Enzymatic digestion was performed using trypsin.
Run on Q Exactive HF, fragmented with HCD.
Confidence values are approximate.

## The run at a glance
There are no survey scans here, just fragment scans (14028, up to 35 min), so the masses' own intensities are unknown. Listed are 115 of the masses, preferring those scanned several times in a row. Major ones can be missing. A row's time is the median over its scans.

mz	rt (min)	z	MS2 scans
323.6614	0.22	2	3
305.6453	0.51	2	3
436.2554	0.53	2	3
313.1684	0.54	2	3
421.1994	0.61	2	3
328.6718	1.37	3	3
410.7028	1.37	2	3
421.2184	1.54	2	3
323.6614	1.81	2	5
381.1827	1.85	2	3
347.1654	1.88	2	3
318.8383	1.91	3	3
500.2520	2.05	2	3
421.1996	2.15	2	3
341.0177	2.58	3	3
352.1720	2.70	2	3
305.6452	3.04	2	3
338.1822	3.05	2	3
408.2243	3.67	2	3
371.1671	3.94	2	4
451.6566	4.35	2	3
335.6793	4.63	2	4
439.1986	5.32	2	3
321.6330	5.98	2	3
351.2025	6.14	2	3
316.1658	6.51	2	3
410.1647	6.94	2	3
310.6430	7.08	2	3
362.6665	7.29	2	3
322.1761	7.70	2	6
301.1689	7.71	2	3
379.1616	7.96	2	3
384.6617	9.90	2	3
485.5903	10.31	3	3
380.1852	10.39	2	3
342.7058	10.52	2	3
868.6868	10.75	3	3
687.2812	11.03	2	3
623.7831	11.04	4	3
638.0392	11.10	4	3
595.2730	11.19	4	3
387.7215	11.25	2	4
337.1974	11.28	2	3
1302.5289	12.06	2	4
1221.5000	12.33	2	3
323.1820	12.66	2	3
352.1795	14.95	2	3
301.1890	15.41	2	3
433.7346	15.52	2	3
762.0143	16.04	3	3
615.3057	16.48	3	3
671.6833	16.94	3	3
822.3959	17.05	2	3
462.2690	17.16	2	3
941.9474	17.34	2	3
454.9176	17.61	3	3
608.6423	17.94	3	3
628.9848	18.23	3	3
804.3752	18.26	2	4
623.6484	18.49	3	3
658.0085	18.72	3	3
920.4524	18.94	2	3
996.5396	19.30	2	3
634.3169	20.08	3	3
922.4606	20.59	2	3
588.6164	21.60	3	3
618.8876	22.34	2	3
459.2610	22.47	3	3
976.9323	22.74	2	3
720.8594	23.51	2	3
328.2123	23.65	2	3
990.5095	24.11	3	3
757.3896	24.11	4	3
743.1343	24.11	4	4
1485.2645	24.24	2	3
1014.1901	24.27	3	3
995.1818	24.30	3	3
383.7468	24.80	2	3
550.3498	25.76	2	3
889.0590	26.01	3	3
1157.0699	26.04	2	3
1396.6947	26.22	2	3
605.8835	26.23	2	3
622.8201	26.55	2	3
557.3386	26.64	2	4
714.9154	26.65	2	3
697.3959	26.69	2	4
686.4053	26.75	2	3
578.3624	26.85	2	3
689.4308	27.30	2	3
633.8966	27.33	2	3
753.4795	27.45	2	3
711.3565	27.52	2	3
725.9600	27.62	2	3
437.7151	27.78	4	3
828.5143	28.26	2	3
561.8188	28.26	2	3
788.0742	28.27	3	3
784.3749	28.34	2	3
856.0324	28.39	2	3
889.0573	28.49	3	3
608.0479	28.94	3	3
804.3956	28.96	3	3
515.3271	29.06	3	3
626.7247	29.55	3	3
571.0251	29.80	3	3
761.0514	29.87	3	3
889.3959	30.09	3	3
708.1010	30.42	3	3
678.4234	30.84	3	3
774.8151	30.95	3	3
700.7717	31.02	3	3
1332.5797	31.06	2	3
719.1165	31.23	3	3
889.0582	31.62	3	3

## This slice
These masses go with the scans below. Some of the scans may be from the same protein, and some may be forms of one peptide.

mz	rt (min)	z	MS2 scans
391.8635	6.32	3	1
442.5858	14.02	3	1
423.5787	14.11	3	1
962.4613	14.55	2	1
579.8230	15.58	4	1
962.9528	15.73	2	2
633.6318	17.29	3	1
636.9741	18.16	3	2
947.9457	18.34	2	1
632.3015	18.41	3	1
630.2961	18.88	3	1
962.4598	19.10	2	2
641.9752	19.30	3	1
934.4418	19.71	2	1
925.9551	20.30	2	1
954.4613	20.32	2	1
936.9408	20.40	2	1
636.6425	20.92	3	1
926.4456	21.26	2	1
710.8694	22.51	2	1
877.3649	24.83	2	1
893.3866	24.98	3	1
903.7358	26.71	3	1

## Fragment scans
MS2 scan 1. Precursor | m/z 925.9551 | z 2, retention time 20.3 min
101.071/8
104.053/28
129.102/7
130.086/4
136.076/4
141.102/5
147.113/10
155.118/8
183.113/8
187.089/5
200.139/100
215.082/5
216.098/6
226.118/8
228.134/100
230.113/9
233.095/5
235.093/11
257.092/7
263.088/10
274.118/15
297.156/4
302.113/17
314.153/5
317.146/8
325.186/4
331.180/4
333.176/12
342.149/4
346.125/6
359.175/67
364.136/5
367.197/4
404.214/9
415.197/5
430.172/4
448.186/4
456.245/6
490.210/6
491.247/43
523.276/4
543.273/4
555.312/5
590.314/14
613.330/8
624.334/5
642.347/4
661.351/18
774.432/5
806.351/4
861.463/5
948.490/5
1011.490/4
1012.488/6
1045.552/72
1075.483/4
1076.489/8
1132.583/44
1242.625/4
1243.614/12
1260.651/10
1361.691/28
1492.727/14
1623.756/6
Likeliest peptide: NIMMTQSPSSLAVSAGEK (confidence 99%)
Assignments: y1 (147.11), y3 (333.18), y4 (404.21), y5 (491.25), y6 (590.31), y7 (661.35), y8 (774.43), y9 (861.46), y10 (948.49), y11 (1045.55), y11 2+ (523.28), y12 (1132.58), y13 (1260.65), y14 (1361.69), y15 (1492.73), y16 (1623.76), b2 (228.13), b3 (359.18), b4 (490.21), b7 (806.35), y1-H2O (129.10), y1-NH3 (130.09), y13-H2O (1242.63), y13-NH3 (1243.61), b3-NH3 (342.15), a2 (200.14), a3 (331.18), int QS (216.10), int TQ (230.11), int MT (233.10), int MM-CO (235.09), int MM (263.09), int TQS (317.15), int MMT-H2O (346.13), int MMT (364.14), int MTQS (448.19), int PSSLA (456.25), int PSSLAV (555.31), Q immonium (101.07), M immonium (104.05)

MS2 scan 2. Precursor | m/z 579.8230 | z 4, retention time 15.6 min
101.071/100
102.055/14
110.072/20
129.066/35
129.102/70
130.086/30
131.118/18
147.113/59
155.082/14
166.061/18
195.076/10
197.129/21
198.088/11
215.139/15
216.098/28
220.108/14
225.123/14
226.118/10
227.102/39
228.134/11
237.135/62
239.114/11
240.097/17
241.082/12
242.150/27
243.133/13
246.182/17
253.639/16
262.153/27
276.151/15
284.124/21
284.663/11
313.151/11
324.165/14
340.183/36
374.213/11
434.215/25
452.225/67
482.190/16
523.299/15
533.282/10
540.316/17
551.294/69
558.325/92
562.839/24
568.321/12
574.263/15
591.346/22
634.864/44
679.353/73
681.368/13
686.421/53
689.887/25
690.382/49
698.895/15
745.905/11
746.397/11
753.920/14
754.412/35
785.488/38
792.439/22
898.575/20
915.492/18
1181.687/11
Likeliest peptide: VHSQVQLQQSGPELVKPGASVK (confidence 99%)
Assignments: y1 (147.11), y2 (246.18), y6 (558.33), y7 (686.42), y8 (785.49), y9 (898.58), y11 2+ (562.84), y12 (1181.69), y12 2+ (591.35), y13 2+ (634.86), y14 2+ (698.90), b2 (237.14), b3 (324.17), b4 (452.23), b5 (551.29), b5 2+ (276.15), b6 (679.35), b6 2+ (340.18), b7 (792.44), y1-H2O (129.10), y1-NH3 (130.09), y6-H2O (540.32), y14-H2O 2+ (689.89), y14-NH3 2+ (690.38), y15-H2O 2+ (753.92), y15-NH3 2+ (754.41), b4-H2O (434.22), b5-H2O (533.28), a5 (523.30), int GA (129.07), int GP (155.08), int SQ-H2O (198.09), int EL-CO (215.14), int SQ (216.10), int EL-H2O (225.12), int PGA (226.12), int PE (227.10), int QV (228.13), int QL (242.15), int EL (243.13), int GPE (284.12), int PGAS (313.15), Q immonium (101.07), E immonium (102.06), H immonium (110.07)

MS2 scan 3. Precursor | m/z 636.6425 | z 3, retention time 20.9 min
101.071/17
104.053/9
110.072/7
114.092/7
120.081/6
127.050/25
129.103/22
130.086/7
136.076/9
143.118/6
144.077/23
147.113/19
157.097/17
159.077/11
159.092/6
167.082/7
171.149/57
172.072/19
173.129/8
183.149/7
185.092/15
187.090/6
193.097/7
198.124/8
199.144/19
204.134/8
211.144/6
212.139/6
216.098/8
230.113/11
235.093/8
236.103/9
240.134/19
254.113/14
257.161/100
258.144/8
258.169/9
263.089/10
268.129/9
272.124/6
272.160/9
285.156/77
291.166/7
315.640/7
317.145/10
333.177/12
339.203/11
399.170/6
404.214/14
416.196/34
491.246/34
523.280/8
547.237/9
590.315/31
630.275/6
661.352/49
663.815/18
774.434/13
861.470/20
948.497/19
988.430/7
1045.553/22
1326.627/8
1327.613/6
Compared with scan 1, this peptide measures about 57.01 Da heavier. The peaks in common include that scan's y5, y6, y7, y8, y9, y10, y11 and y11 2+.
Likeliest peptide: (+57.02)-NIMMTQSPSSLAVSAGEK (confidence 85%) or something else (confidence 15%)
Assignments: y1 (147.11), y3 (333.18), y4 (404.21), y5 (491.25), y6 (590.32), y7 (661.35), y8 (774.43), y9 (861.47), y10 (948.50), y11 (1045.55), y11 2+ (523.28), b1 (172.07), b2 (285.16), b3 (416.20), b4 (547.24), y1-H2O (129.10), y1-NH3 (130.09), y2-H2O (258.14), b2-NH3 (268.13), b3-NH3 (399.17), b5-H2O (630.28), a1 (144.08), a2 (257.16), int SP-CO (157.10), int SA (159.08), int SP-H2O (167.08), int SP (185.09), int QS (216.10), int TQ (230.11), int MM-CO (235.09), int SPS-H2O (254.11), int MM (263.09), int SPS (272.12), int SLA (272.16), int TQS (317.15), Q immonium (101.07), M immonium (104.05)

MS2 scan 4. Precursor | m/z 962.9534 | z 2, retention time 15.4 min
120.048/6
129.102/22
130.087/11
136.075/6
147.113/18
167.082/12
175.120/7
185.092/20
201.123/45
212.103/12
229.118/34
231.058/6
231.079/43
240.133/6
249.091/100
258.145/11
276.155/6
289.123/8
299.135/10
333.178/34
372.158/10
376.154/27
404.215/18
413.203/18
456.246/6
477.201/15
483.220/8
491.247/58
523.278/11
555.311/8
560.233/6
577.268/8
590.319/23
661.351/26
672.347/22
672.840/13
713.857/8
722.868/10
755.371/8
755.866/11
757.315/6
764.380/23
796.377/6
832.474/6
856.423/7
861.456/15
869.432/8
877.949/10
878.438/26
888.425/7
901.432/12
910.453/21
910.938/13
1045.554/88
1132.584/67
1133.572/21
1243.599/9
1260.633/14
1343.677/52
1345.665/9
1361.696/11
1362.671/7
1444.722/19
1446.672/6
Compared with scan 3, this peptide measures about 16.99 Da heavier. Recurring here: that scan's y1, y3, y4, y5, y6, y7, y11 and y11 2+.
Likeliest peptide: (+42.01)-NIM(+15.99)M(+15.99)TQSPSSLAVSAGEK (confidence 99%)
Assignments: y1 (147.11), y2 (276.16), y3 (333.18), y4 (404.22), y5 (491.25), y6 (590.32), y7 (661.35), y11 (1045.55), y11 2+ (523.28), y12 (1132.58), y13 (1260.63), y14 (1361.70), y1-H2O (129.10), y1-NH3 (130.09), y2-H2O (258.15), y14-H2O (1343.68), y14-H2O 2+ (672.35), y14-NH3 2+ (672.84), y15-CH4SO (1444.72), int SP-H2O (167.08), int SP (185.09), int SL (201.12), int M(+15.99)T-H2O (231.08), int M(+15.99)T (249.09), int PSSLA (456.25), int PSSLAV (555.31)

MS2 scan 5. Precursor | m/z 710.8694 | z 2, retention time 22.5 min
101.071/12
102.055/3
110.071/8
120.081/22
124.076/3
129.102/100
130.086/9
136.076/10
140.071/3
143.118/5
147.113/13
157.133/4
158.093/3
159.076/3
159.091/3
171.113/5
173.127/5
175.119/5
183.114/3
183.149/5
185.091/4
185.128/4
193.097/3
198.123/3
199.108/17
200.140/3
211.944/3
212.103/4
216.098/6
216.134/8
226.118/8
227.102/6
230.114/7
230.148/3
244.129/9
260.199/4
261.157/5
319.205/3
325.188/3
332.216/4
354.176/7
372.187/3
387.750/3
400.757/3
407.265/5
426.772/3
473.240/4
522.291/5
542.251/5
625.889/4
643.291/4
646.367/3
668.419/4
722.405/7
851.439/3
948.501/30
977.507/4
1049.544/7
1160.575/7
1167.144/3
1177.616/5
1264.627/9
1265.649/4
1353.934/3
Likeliest peptide: (+43.01)-LSQTPESLDFLK (confidence 85%) or something else (confidence 15%)
Assignments: y1 (147.11), y2 (260.20), y3 (407.27), y4 (522.29), y6 (722.41), y7 (851.44), y8 (948.50), y9 (1049.54), y10 (1177.62), y11 (1264.63), b2 (244.13), b3 (372.19), b4 (473.24), y1-NH3 (130.09), y10-NH3 (1160.58), b2-H2O (226.12), b3-H2O (354.18), a1 (129.10), a2 (216.13), int TP-CO (171.11), int TP (199.11), int QT-H2O (212.10), int SQ (216.10), int PE (227.10), int QT (230.11), int FL (261.16), Q immonium (101.07), E immonium (102.06), F immonium (120.08)

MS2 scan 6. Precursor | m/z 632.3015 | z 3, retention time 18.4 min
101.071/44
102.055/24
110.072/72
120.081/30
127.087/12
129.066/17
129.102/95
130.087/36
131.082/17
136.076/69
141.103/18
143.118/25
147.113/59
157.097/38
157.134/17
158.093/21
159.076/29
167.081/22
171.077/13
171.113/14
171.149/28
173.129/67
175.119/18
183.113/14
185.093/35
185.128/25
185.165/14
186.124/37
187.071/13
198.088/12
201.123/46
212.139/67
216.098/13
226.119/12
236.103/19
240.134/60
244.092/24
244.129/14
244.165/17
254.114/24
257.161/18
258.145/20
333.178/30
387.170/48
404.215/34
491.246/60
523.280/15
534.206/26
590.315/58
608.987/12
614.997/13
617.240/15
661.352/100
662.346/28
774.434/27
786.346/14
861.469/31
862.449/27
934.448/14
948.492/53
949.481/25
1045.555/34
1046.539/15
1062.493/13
Against scan 3, the neutral mass is about 13.02 Da lighter. Recurring here: that scan's y5, y6, y7, y8, y9, y10, y11 and y11 2+. Moved by the same mass: that scan's b4 to 534.21.
Likeliest peptide: (+27.99)-NIMM(+15.99)TQSPSSLAVSAGEK (confidence 85%) or something else (confidence 15%)
Assignments: y1 (147.11), y3 (333.18), y4 (404.22), y5 (491.25), y6 (590.32), y7 (661.35), y8 (774.43), y9 (861.47), y10 (948.49), y11 (1045.56), y11 2+ (523.28), b3 (387.17), b4 (534.21), y1-H2O (129.10), y1-NH3 (130.09), y2-H2O (258.15), b5-H2O (617.24), b7-CH4SO (786.35), int SAG-H2O (198.09), int SAG (216.10), Q immonium (101.07), E immonium (102.06)

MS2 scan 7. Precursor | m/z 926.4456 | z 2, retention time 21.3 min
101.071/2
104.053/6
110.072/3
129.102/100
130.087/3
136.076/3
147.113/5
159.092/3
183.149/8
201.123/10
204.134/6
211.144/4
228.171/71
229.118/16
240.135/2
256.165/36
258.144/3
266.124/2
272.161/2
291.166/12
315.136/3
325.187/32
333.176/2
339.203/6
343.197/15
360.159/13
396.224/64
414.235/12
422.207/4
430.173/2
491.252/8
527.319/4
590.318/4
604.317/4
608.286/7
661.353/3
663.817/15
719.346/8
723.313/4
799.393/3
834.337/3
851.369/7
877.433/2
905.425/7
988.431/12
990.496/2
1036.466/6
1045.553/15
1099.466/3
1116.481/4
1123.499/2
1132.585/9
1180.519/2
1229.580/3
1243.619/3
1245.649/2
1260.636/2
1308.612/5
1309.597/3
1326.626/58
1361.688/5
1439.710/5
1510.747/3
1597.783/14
Relative to scan 1, the neutral mass is about 0.98 Da heavier. Shared peaks include that scan's y3, y5, y6, y7, y11, y12, y13 and y14. Moved by the same mass: that scan's b2 to 229.12, b3 to 360.16.
Likeliest peptide: N(+0.98)IMMTQSPSSLAVSAGEK (confidence 95%)
Assignments: y1 (147.11), y3 (333.18), y5 (491.25), y6 (590.32), y7 (661.35), y11 (1045.55), y12 (1132.59), y13 (1260.64), y14 (1361.69), b2 (229.12), b3 (360.16), y1-H2O (129.10), y1-NH3 (130.09), y2-H2O (258.14), y13-NH3 (1243.62), a2 (201.12), Q immonium (101.07), M immonium (104.05)

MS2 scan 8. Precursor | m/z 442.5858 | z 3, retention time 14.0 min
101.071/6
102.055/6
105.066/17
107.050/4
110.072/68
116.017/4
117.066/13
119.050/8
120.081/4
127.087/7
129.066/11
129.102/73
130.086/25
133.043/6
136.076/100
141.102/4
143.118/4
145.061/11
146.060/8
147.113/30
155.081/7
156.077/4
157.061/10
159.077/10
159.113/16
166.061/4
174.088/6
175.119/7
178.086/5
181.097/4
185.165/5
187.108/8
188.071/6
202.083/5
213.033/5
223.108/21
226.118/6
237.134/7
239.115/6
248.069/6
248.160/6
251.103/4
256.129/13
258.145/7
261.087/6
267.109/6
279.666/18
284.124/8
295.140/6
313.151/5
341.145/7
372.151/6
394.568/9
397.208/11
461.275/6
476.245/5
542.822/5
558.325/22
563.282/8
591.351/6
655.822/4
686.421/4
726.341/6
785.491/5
Compared with scan 2, this peptide measures about 990.53 Da lighter. The peaks in common include that scan's y1, y6, y7 and y8.
Likeliest peptide: SGPE(+57.02)LVKPGASVK (confidence 60%) or (+57.02)-SGPELVKPGASVK (confidence 15%) or something else (confidence 25%)
Assignments for the leading candidate: y1 (147.11), y5 (461.28), y6 (558.33), y6 2+ (279.67), y7 (686.42), y8 (785.49), y10 2+ (542.82), y11 2+ (591.35), y11 3+ (394.57), b2 (145.06), y1-H2O (129.10), y1-NH3 (130.09), a2 (117.07)

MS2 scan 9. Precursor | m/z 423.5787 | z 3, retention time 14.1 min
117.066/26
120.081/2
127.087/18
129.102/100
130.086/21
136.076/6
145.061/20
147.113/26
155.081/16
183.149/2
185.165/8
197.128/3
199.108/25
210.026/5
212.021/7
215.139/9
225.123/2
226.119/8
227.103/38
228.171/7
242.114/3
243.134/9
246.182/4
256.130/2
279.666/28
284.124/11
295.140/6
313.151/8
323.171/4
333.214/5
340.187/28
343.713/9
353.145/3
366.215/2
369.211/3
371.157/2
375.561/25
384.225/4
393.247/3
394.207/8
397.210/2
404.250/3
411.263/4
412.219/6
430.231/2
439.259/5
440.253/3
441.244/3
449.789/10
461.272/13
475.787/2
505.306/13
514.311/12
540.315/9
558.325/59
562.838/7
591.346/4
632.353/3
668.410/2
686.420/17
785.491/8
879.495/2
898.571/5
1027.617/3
Compared with scan 2, the neutral mass is about 1047.55 Da lighter. Shared peaks include that scan's y1, y2, y6, y7, y8, y9, y11 2+ and y12 2+.
Likeliest peptide: SGPELVKPGASVK (confidence 99%)
Assignments: y1 (147.11), y2 (246.18), y3 (333.21), y4 (404.25), y5 (461.27), y6 (558.33), y6 2+ (279.67), y7 (686.42), y7 2+ (343.71), y8 (785.49), y8 2+ (393.25), y9 (898.57), y9 2+ (449.79), y10 (1027.62), y10 2+ (514.31), y11 2+ (562.84), y11 3+ (375.56), y12 2+ (591.35), b2 (145.06), b3 (242.11), b4 (371.16), y1-H2O (129.10), y1-NH3 (130.09), y2-H2O (228.17), y6-H2O (540.32), y7-H2O (668.41), y10-H2O 2+ (505.31), b4-H2O (353.15), a2 (117.07), int GP-CO (127.09), int GP (155.08), int PE-CO (199.11), int EL-CO (215.14), int EL-H2O (225.12), int PGA (226.12), int PE (227.10), int EL (243.13), int GPE (284.12), int PGAS (313.15), int PEL (340.19), int GPEL (397.21), int PGASV (412.22), int PELV (439.26)

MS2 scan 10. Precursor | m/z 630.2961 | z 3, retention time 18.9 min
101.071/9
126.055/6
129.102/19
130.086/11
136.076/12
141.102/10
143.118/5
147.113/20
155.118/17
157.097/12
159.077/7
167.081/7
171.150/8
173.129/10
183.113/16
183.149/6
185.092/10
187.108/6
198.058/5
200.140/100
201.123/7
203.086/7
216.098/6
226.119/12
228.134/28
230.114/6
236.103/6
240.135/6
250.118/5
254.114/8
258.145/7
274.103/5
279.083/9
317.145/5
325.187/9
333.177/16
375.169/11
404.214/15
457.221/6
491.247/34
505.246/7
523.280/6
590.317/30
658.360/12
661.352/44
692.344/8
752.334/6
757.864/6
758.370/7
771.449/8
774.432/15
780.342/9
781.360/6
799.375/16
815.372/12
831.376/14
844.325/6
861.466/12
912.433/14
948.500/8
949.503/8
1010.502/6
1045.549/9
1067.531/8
Likeliest peptide: no confident match

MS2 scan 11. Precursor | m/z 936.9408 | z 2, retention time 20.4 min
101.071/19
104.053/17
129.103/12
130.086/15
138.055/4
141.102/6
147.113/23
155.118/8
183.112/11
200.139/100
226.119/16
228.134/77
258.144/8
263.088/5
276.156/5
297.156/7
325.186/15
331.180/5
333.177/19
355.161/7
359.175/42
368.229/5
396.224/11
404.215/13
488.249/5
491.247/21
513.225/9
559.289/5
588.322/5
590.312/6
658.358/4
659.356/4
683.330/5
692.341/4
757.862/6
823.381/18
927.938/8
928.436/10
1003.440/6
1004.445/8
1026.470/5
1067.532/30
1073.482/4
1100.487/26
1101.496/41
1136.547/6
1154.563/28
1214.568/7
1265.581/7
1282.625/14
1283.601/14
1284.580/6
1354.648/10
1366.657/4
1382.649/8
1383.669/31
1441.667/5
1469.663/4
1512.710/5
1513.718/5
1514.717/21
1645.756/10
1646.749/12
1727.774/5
Likeliest peptide: not identified

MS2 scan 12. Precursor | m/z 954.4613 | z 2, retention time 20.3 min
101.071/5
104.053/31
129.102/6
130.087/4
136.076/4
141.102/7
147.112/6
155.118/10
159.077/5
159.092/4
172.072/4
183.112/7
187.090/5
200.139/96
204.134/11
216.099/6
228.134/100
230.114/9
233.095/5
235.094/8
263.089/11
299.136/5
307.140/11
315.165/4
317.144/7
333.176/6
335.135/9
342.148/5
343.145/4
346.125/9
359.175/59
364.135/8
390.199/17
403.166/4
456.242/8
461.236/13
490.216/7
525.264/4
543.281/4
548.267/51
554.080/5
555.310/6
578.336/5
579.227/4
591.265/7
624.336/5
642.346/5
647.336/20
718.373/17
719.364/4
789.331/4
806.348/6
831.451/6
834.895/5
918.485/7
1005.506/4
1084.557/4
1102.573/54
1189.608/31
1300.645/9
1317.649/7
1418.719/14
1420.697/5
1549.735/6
Relative to scan 1, this peptide measures about 57.01 Da heavier. Shared peaks include scan 1's b2, b3, b4, b7 and y1. Moved by the same mass: that scan's y3 to 390.20, y4 to 461.24, y5 to 548.27, y6 to 647.34, y7 to 718.37.
Likeliest peptide: NIMMTQSPSSLAVSAGE(+57.02)K (confidence 75%) or something else (confidence 25%)
Assignments: y1 (147.11), y2 (333.18), y3 (390.20), y4 (461.24), y5 (548.27), y6 (647.34), y7 (718.37), y8 (831.45), y9 (918.49), y10 (1005.51), y11 (1102.57), y12 (1189.61), y13 (1317.65), y14 (1418.72), y15 (1549.74), b2 (228.13), b3 (359.18), b4 (490.22), b5 (591.27), b7 (806.35), y1-H2O (129.10), y1-NH3 (130.09), y2-H2O (315.17), y11-H2O (1084.56), y11-NH3 2+ (543.28), y13-NH3 (1300.65), b3-NH3 (342.15), b7-NH3 (789.33), a2 (200.14), int SA (159.08), int QS (216.10), int TQ (230.11), int MT (233.10), int MM-CO (235.09), int MM (263.09), int TQS-H2O (299.14), int TQS (317.14), int MMT-H2O (346.13), int MMT (364.14), int PSSLA (456.24), int PSSLAV (555.31), Q immonium (101.07), M immonium (104.05)

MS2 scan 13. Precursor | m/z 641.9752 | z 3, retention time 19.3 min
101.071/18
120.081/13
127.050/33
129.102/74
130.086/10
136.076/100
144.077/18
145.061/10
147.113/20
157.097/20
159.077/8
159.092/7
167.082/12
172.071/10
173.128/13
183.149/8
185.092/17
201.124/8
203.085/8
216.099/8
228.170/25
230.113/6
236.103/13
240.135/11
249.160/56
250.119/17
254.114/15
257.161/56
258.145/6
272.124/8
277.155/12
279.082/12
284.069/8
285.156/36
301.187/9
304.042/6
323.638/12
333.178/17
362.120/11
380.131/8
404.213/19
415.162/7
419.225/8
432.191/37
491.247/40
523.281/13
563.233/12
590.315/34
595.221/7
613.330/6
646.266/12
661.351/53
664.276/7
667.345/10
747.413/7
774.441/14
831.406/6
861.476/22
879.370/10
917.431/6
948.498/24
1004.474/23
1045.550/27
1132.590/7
Compared with scan 4, the neutral mass is about 0.99 Da lighter. Recurring here: scan 4's y3, y4, y5, y6, y7, y11, y11 2+ and y12.
Likeliest peptide: (+57.02)-NIM(+15.99)MTQSPSSLAVSAGEK (confidence 90%)
Assignments: y1 (147.11), y3 (333.18), y4 (404.21), y5 (491.25), y6 (590.32), y7 (661.35), y8 (774.44), y9 (861.48), y10 (948.50), y11 (1045.55), y11 2+ (523.28), y12 (1132.59), b1 (172.07), b2 (285.16), b3 (432.19), b4 (563.23), b5 (664.28), b7 (879.37), y1-H2O (129.10), y1-NH3 (130.09), y2-H2O (258.15), b3-NH3 (415.16), b5-H2O (646.27), a1 (144.08), a2 (257.16), int SP-CO (157.10), int SA (159.08), int SP-H2O (167.08), int SL-CO (173.13), int SP (185.09), int SL (201.12), int QS (216.10), int TQ (230.11), int SPS-H2O (254.11), int SPS (272.12), int M(+15.99)M (279.08), int M(+15.99)MT-H2O (362.12), int M(+15.99)MT (380.13), Q immonium (101.07)

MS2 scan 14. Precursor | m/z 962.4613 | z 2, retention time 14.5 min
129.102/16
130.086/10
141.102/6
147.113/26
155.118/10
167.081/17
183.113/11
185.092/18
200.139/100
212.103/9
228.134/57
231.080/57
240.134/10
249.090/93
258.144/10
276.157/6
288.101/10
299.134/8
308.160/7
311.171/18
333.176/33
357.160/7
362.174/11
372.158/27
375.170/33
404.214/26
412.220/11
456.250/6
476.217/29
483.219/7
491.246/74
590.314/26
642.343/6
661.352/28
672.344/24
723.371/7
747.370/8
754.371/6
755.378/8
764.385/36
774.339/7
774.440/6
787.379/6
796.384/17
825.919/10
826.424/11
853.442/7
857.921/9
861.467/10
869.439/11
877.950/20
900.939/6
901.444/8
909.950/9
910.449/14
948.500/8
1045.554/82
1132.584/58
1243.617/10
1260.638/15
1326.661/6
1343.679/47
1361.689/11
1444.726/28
Same neutral mass as scan 13, in a different charge state, but 5 min earlier. A modification may sit on another residue here, which would move the fragments between the two sites. Recurring here: scan 13's y5, y6, y7, y8, y9, y10, y11 and y12.
Likeliest peptide: GNIMM(+15.99)TQSPSSLAVSAGEK (confidence 65%) or GNIM(+15.99)MTQSPSSLAVSAGEK (confidence 35%)
Assignments for the leading candidate: y1 (147.11), y2 (276.16), y3 (333.18), y4 (404.21), y5 (491.25), y6 (590.31), y7 (661.35), y8 (774.44), y9 (861.47), y10 (948.50), y11 (1045.55), y12 (1132.58), y13 (1260.64), y14 (1361.69), y1-H2O (129.10), y1-NH3 (130.09), y2-H2O (258.14), y13-NH3 (1243.62), y14-H2O (1343.68), y14-H2O 2+ (672.34), y15-CH4SO (1444.73)

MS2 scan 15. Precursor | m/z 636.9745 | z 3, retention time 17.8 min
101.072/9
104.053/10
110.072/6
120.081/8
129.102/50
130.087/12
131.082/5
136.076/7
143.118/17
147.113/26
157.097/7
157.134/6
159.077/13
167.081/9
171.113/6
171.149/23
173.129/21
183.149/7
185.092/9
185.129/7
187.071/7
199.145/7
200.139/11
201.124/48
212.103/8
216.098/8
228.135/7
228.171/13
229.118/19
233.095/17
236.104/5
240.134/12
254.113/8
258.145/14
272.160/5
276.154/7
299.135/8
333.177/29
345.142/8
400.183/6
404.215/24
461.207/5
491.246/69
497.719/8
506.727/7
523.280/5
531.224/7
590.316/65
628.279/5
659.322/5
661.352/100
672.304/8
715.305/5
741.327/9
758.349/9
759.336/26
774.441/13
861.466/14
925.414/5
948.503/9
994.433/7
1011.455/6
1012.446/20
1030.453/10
Against scan 4, the neutral mass is about 15.99 Da lighter. Recurring here: that scan's y1, y2, y3, y4, y5, y6, y7 and y11 2+.
Likeliest peptide: (+42.01)-NIMM(+15.99)TQSPSSLAVSAGEK (confidence 60%) or (+42.01)-NIM(+15.99)MTQSPSSLAVSAGEK (confidence 35%)
Assignments for the leading candidate: y1 (147.11), y2 (276.15), y3 (333.18), y4 (404.22), y5 (491.25), y6 (590.32), y7 (661.35), y8 (774.44), y9 (861.47), y10 (948.50), y11 2+ (523.28), y1-H2O (129.10), y1-NH3 (130.09), y2-H2O (258.15), int SA-CO (131.08), int AV-CO (143.12), int SP-CO (157.10), int LA-CO (157.13), int SA (159.08), int SP-H2O (167.08), int AV (171.11), int SL-CO (173.13), int SP (185.09), int LA (185.13), int GE (187.07), int SL (201.12), int QS (216.10), int SLA (272.16), int SAGE (345.14), int QSPS (400.18), Q immonium (101.07), M immonium (104.05)

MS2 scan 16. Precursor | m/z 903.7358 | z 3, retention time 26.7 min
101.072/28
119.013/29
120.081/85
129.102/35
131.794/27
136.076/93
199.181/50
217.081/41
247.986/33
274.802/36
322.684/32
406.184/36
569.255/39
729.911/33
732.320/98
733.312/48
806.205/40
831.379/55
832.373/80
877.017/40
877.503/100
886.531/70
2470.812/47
Likeliest peptide: SSTTAYM(+15.99)QLSSLTSEDSAVYYC(+57.02)AR with an M+2 precursor (confidence 45%) or SSSTTYM(+15.99)QLASLTSEDSAVYYC(+57.02)AR with an M+2 precursor (confidence 10%) or something else (confidence 45%)
Assignments for the leading candidate: y3 (406.18), y4 (569.26), y5 (732.32), y6 (831.38), Q immonium (101.07), Y immonium (136.08)

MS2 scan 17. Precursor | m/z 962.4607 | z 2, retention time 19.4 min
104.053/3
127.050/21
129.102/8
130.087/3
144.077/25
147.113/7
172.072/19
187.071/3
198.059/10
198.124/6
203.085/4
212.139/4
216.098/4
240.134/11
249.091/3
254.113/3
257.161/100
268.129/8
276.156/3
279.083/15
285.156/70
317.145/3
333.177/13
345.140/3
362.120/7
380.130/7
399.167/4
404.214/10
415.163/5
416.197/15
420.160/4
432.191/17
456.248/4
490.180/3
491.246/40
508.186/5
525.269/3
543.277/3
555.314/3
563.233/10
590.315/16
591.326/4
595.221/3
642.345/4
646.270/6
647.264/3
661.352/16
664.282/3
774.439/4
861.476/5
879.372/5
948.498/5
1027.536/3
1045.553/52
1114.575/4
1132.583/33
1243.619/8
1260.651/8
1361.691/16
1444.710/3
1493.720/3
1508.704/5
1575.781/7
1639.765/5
The same neutral mass as scan 13, at another charge and at about the same time. A modification may sit on another residue here, which would move the fragments between the two sites. Shared peaks include that scan's y5, y6, y7, y8, y9, y10, y11 and y12.
Likeliest peptide: (+57.02)-NIMM(+15.99)TQSPSSLAVSAGEK (confidence 65%) or (+57.02)-NIM(+15.99)MTQSPSSLAVSAGEK (confidence 25%) or something else (confidence 10%)
Assignments for the leading candidate: y1 (147.11), y2 (276.16), y3 (333.18), y4 (404.21), y5 (491.25), y6 (590.32), y7 (661.35), y8 (774.44), y9 (861.48), y10 (948.50), y11 (1045.55), y12 (1132.58), y13 (1260.65), y14 (1361.69), y16 (1639.77), b1 (172.07), b2 (285.16), b3 (416.20), b4 (563.23), b5 (664.28), b7 (879.37), y1-H2O (129.10), y1-NH3 (130.09), y11-H2O (1027.54), y12-H2O (1114.58), y13-NH3 (1243.62), b2-NH3 (268.13), b3-NH3 (399.17), b5-H2O (646.27), a1 (144.08), a2 (257.16), int GE (187.07), int QS (216.10), int M(+15.99)T (249.09), int MM(+15.99) (279.08), int TQS (317.15), int SAGE (345.14), int MM(+15.99)T-H2O (362.12), int MM(+15.99)T (380.13), int PSSLA (456.25), int MM(+15.99)TQ (508.19), int PSSLAV (555.31), M immonium (104.05)

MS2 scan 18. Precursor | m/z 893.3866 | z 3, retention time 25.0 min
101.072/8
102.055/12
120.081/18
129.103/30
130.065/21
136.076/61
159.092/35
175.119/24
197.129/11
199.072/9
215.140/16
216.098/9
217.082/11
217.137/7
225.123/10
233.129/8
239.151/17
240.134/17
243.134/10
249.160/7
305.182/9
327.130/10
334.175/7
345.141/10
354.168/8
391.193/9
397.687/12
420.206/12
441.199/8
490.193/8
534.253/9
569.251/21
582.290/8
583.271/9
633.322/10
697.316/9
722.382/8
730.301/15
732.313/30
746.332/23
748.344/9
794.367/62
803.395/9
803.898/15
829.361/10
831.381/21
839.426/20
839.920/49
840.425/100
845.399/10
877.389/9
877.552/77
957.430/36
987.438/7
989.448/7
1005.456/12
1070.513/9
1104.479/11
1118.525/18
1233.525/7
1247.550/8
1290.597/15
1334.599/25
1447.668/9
Likeliest peptide: SSSTAYMELSSLTSEDSAVYYC(+57.02)AR (confidence 60%) or SSSTAYM(+15.99)QLSSPTSEDSAVYYC(+57.02)AR with an M+1 precursor (confidence 25%)
Assignments for the leading candidate: y1 (175.12), y4 (569.25), y5 (732.31), y6 (831.38), y8 (989.45), y9 (1104.48), y10 (1233.53), b4-H2O (345.14), E immonium (102.06), Y immonium (136.08)

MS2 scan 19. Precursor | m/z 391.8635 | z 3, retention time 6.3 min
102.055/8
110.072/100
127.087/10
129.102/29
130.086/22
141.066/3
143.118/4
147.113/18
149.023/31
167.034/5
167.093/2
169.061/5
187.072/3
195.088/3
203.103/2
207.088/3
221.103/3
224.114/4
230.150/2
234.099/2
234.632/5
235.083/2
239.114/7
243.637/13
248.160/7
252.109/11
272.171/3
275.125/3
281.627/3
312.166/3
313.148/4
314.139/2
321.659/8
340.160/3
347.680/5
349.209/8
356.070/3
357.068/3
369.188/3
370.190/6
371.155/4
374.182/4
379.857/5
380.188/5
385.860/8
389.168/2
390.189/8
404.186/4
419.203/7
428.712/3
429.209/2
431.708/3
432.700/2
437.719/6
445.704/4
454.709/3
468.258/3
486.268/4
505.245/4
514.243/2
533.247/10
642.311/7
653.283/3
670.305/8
Likeliest peptide: EGLHNHHTTK (confidence 99%)
Assignments: y1 (147.11), y2 (248.16), y3 (349.21), y4 (486.27), y4 2+ (243.64), y5 2+ (312.17), y6 2+ (369.19), y7 2+ (437.72), b2 (187.07), b9 2+ (514.24), y1-H2O (129.10), y1-NH3 (130.09), y2-H2O (230.15), y4-H2O (468.26), y4-H2O 2+ (234.63), y7-H2O 2+ (428.71), y7-NH3 2+ (429.21), b2-H2O (169.06), b4-H2O (419.20), b5-H2O (533.25), b6-H2O (670.31), b7-H2O 2+ (404.19), b8-H2O 2+ (454.71), a1 (102.06), precursor-H2O 3+ (385.86), int TT (203.10), int HT-H2O (221.10), int HN-CO (224.11), int HT (239.11), int HN (252.11), int HH (275.13), int HTT (340.16), int HNH (389.17), H immonium (110.07)

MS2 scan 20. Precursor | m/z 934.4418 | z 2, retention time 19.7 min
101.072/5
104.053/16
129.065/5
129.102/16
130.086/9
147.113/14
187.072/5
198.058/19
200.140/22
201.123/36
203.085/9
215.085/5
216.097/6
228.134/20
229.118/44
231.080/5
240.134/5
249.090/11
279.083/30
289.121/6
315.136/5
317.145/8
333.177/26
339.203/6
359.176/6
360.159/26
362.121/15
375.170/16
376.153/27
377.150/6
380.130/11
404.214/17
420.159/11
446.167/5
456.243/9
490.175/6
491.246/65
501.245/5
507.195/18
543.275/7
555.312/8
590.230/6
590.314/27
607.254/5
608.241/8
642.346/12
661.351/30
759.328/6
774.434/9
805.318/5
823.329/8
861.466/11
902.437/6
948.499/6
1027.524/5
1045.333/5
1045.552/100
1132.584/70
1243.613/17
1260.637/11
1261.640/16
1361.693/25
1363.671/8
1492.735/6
Relative to scan 7, the neutral mass is about 15.99 Da heavier. Recurring here: that scan's y3, y5, y6, y7, y11, y12, y13 and y14. Moved by the same mass: that scan's b3 to 376.15.
Likeliest peptide: N(+0.98)IM(+15.99)MTQSPSSLAVSAGEK (confidence 80%) or N(+0.98)IMM(+15.99)TQSPSSLAVSAGEK (confidence 15%)
Assignments for the leading candidate: y1 (147.11), y3 (333.18), y4 (404.21), y5 (491.25), y6 (590.31), y7 (661.35), y8 (774.43), y9 (861.47), y10 (948.50), y11 (1045.55), y12 (1132.58), y13 (1260.64), y14 (1361.69), y15 (1492.74), b2 (229.12), b3 (376.15), b4 (507.20), b5 (608.24), b7 (823.33), y1-H2O (129.10), y1-NH3 (130.09), y13-NH3 (1243.61), b5-H2O (590.23), b7-H2O (805.32), a2 (201.12), precursor-CH4SO 2+ (902.44), int AG (129.07), int GE (187.07), int QS (216.10), int M(+15.99)M (279.08), int TQS (317.15), int M(+15.99)MT-H2O (362.12), int M(+15.99)MT (380.13), int PSSLA (456.24), int PSSLAV (555.31), Q immonium (101.07), M immonium (104.05), y13 M+1 (1261.64)

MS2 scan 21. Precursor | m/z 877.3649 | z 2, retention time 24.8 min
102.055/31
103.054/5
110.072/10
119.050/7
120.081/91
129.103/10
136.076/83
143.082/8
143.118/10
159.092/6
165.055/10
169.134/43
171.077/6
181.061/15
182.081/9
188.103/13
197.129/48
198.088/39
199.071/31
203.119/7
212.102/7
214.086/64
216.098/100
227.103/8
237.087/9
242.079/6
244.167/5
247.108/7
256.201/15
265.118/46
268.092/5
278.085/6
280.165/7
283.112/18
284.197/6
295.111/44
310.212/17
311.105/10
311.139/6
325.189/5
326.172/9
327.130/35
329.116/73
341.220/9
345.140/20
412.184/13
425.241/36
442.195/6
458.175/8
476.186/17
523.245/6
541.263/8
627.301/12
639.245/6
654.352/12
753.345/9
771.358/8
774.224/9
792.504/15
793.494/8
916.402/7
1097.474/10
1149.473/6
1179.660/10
Likeliest peptide: NTEPVLDSDGSYFM(+15.99)Y (confidence 99%)
Assignments: y1 (182.08), y2 (329.12), y3 (476.19), y4 (639.25), b2 (216.10), b3 (345.14), b4 (442.20), b5 (541.26), b6 (654.35), y2-CH4SO (265.12), y2-H2O (311.11), y3-CH4SO (412.18), y3-H2O (458.18), y10-CH4SO (1149.47), b2-H2O (198.09), b2-NH3 (199.07), b3-H2O (327.13), b5-H2O (523.25), b11-H2O (1097.47), a2 (188.10), int PV-CO (169.13), int PV (197.13), int EP (227.10), int FM(+15.99) (295.11), int PVL (310.21), int YF (311.14), int EPV (326.17), int PVLD (425.24), int PVLDSD (627.30), E immonium (102.06), F immonium (120.08), Y immonium (136.08)

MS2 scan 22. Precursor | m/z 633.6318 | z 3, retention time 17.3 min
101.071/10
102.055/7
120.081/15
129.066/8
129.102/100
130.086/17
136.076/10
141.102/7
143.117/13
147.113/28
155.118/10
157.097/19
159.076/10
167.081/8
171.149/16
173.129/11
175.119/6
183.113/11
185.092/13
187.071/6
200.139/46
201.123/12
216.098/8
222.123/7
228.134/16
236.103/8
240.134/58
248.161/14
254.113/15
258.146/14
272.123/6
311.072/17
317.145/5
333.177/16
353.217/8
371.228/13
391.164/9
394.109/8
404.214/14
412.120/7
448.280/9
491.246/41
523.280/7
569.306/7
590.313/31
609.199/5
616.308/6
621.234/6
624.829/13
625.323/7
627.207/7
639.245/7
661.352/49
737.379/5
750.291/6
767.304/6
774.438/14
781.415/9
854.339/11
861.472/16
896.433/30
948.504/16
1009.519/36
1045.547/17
Relative to scan 13, this peptide measures about 25.03 Da lighter. Shared peaks include scan 13's y5, y6, y7, y8, y9, y10, y11 and y11 2+. Shifted by that mass: scan 13's b5 to 639.25, b7 to 854.34.
Likeliest peptide: NIM(+31.99)M(+15.99)TQSPSSLAVSAGEK (confidence 90%)
Assignments: y1 (147.11), y3 (333.18), y4 (404.21), y5 (491.25), y6 (590.31), y7 (661.35), y8 (774.44), y9 (861.47), y10 (948.50), y11 (1045.55), y11 2+ (523.28), b2 (228.13), b3 (391.16), b5 (639.25), b6 (767.30), b7 (854.34), y1-H2O (129.10), y1-NH3 (130.09), y2-H2O (258.15), b5-H2O (621.23), a2 (200.14), int SAG (216.10), int SPS-H2O (254.11), int SPS (272.12), int TQS (317.15), int SLAV (371.23), int M(+31.99)M(+15.99)T-H2O (394.11), int M(+31.99)M(+15.99)T (412.12), Q immonium (101.07), E immonium (102.06)

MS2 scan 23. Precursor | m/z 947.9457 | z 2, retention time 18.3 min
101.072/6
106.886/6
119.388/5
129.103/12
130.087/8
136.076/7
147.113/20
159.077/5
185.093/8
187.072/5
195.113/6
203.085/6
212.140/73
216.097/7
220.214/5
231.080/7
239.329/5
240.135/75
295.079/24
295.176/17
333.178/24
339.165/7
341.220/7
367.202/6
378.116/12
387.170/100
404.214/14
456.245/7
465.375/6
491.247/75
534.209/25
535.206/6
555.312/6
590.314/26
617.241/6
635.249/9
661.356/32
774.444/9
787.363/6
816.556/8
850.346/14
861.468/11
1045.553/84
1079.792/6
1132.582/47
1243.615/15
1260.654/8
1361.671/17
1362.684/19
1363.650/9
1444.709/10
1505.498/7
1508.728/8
The same neutral mass as scan 6, at another charge and at about the same time. Recurring here: scan 6's y3, y4, y5, y6, y7, y8, y9 and y11.
Likeliest peptide: (+27.99)-NIMM(+15.99)TQSPSSLAVSAGEK (confidence 85%) or something else (confidence 15%)
Assignments: y1 (147.11), y3 (333.18), y4 (404.21), y5 (491.25), y6 (590.31), y7 (661.36), y8 (774.44), y9 (861.47), y11 (1045.55), y12 (1132.58), y13 (1260.65), y15 (1508.73), b3 (387.17), b4 (534.21), b5 (635.25), b7 (850.35), y1-H2O (129.10), y1-NH3 (130.09), y13-NH3 (1243.62), b5-H2O (617.24), int SA (159.08), int SP (185.09), int GE (187.07), int QS (216.10), int PSSLA (456.25), int PSSLAV (555.31), Q immonium (101.07)

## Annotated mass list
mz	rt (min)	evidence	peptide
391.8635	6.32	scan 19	EGLHNHHTTK
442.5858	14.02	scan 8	SGPE(+57.02)LVKPGASVK (uncertain)
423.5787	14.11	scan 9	SGPELVKPGASVK
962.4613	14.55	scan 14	GNIMM(+15.99)TQSPSSLAVSAGEK (site uncertain)
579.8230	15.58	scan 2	VHSQVQLQQSGPELVKPGASVK
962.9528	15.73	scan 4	(+42.01)-NIM(+15.99)M(+15.99)TQSPSSLAVSAGEK
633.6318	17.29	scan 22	NIM(+31.99)M(+15.99)TQSPSSLAVSAGEK
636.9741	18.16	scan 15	(+42.01)-NIMM(+15.99)TQSPSSLAVSAGEK (site uncertain)
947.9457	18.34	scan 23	(+27.99)-NIMM(+15.99)TQSPSSLAVSAGEK
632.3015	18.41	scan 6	(+27.99)-NIMM(+15.99)TQSPSSLAVSAGEK
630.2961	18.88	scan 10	unassigned
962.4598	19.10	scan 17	(+57.02)-NIMM(+15.99)TQSPSSLAVSAGEK (site uncertain)
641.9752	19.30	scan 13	(+57.02)-NIM(+15.99)MTQSPSSLAVSAGEK
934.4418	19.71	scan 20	N(+0.98)IM(+15.99)MTQSPSSLAVSAGEK (site uncertain)
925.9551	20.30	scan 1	NIMMTQSPSSLAVSAGEK
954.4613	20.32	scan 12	NIMMTQSPSSLAVSAGE(+57.02)K (uncertain)
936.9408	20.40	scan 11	unassigned
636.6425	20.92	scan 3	(+57.02)-NIMMTQSPSSLAVSAGEK
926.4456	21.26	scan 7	N(+0.98)IMMTQSPSSLAVSAGEK
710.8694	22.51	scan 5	(+43.01)-LSQTPESLDFLK
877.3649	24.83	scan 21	NTEPVLDSDGSYFM(+15.99)Y
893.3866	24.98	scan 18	SSSTAYMELSSLTSEDSAVYYC(+57.02)AR (uncertain)
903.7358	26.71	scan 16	SSTTAYM(+15.99)QLSSLTSEDSAVYYC(+57.02)AR with an M+2 precursor (only a guess)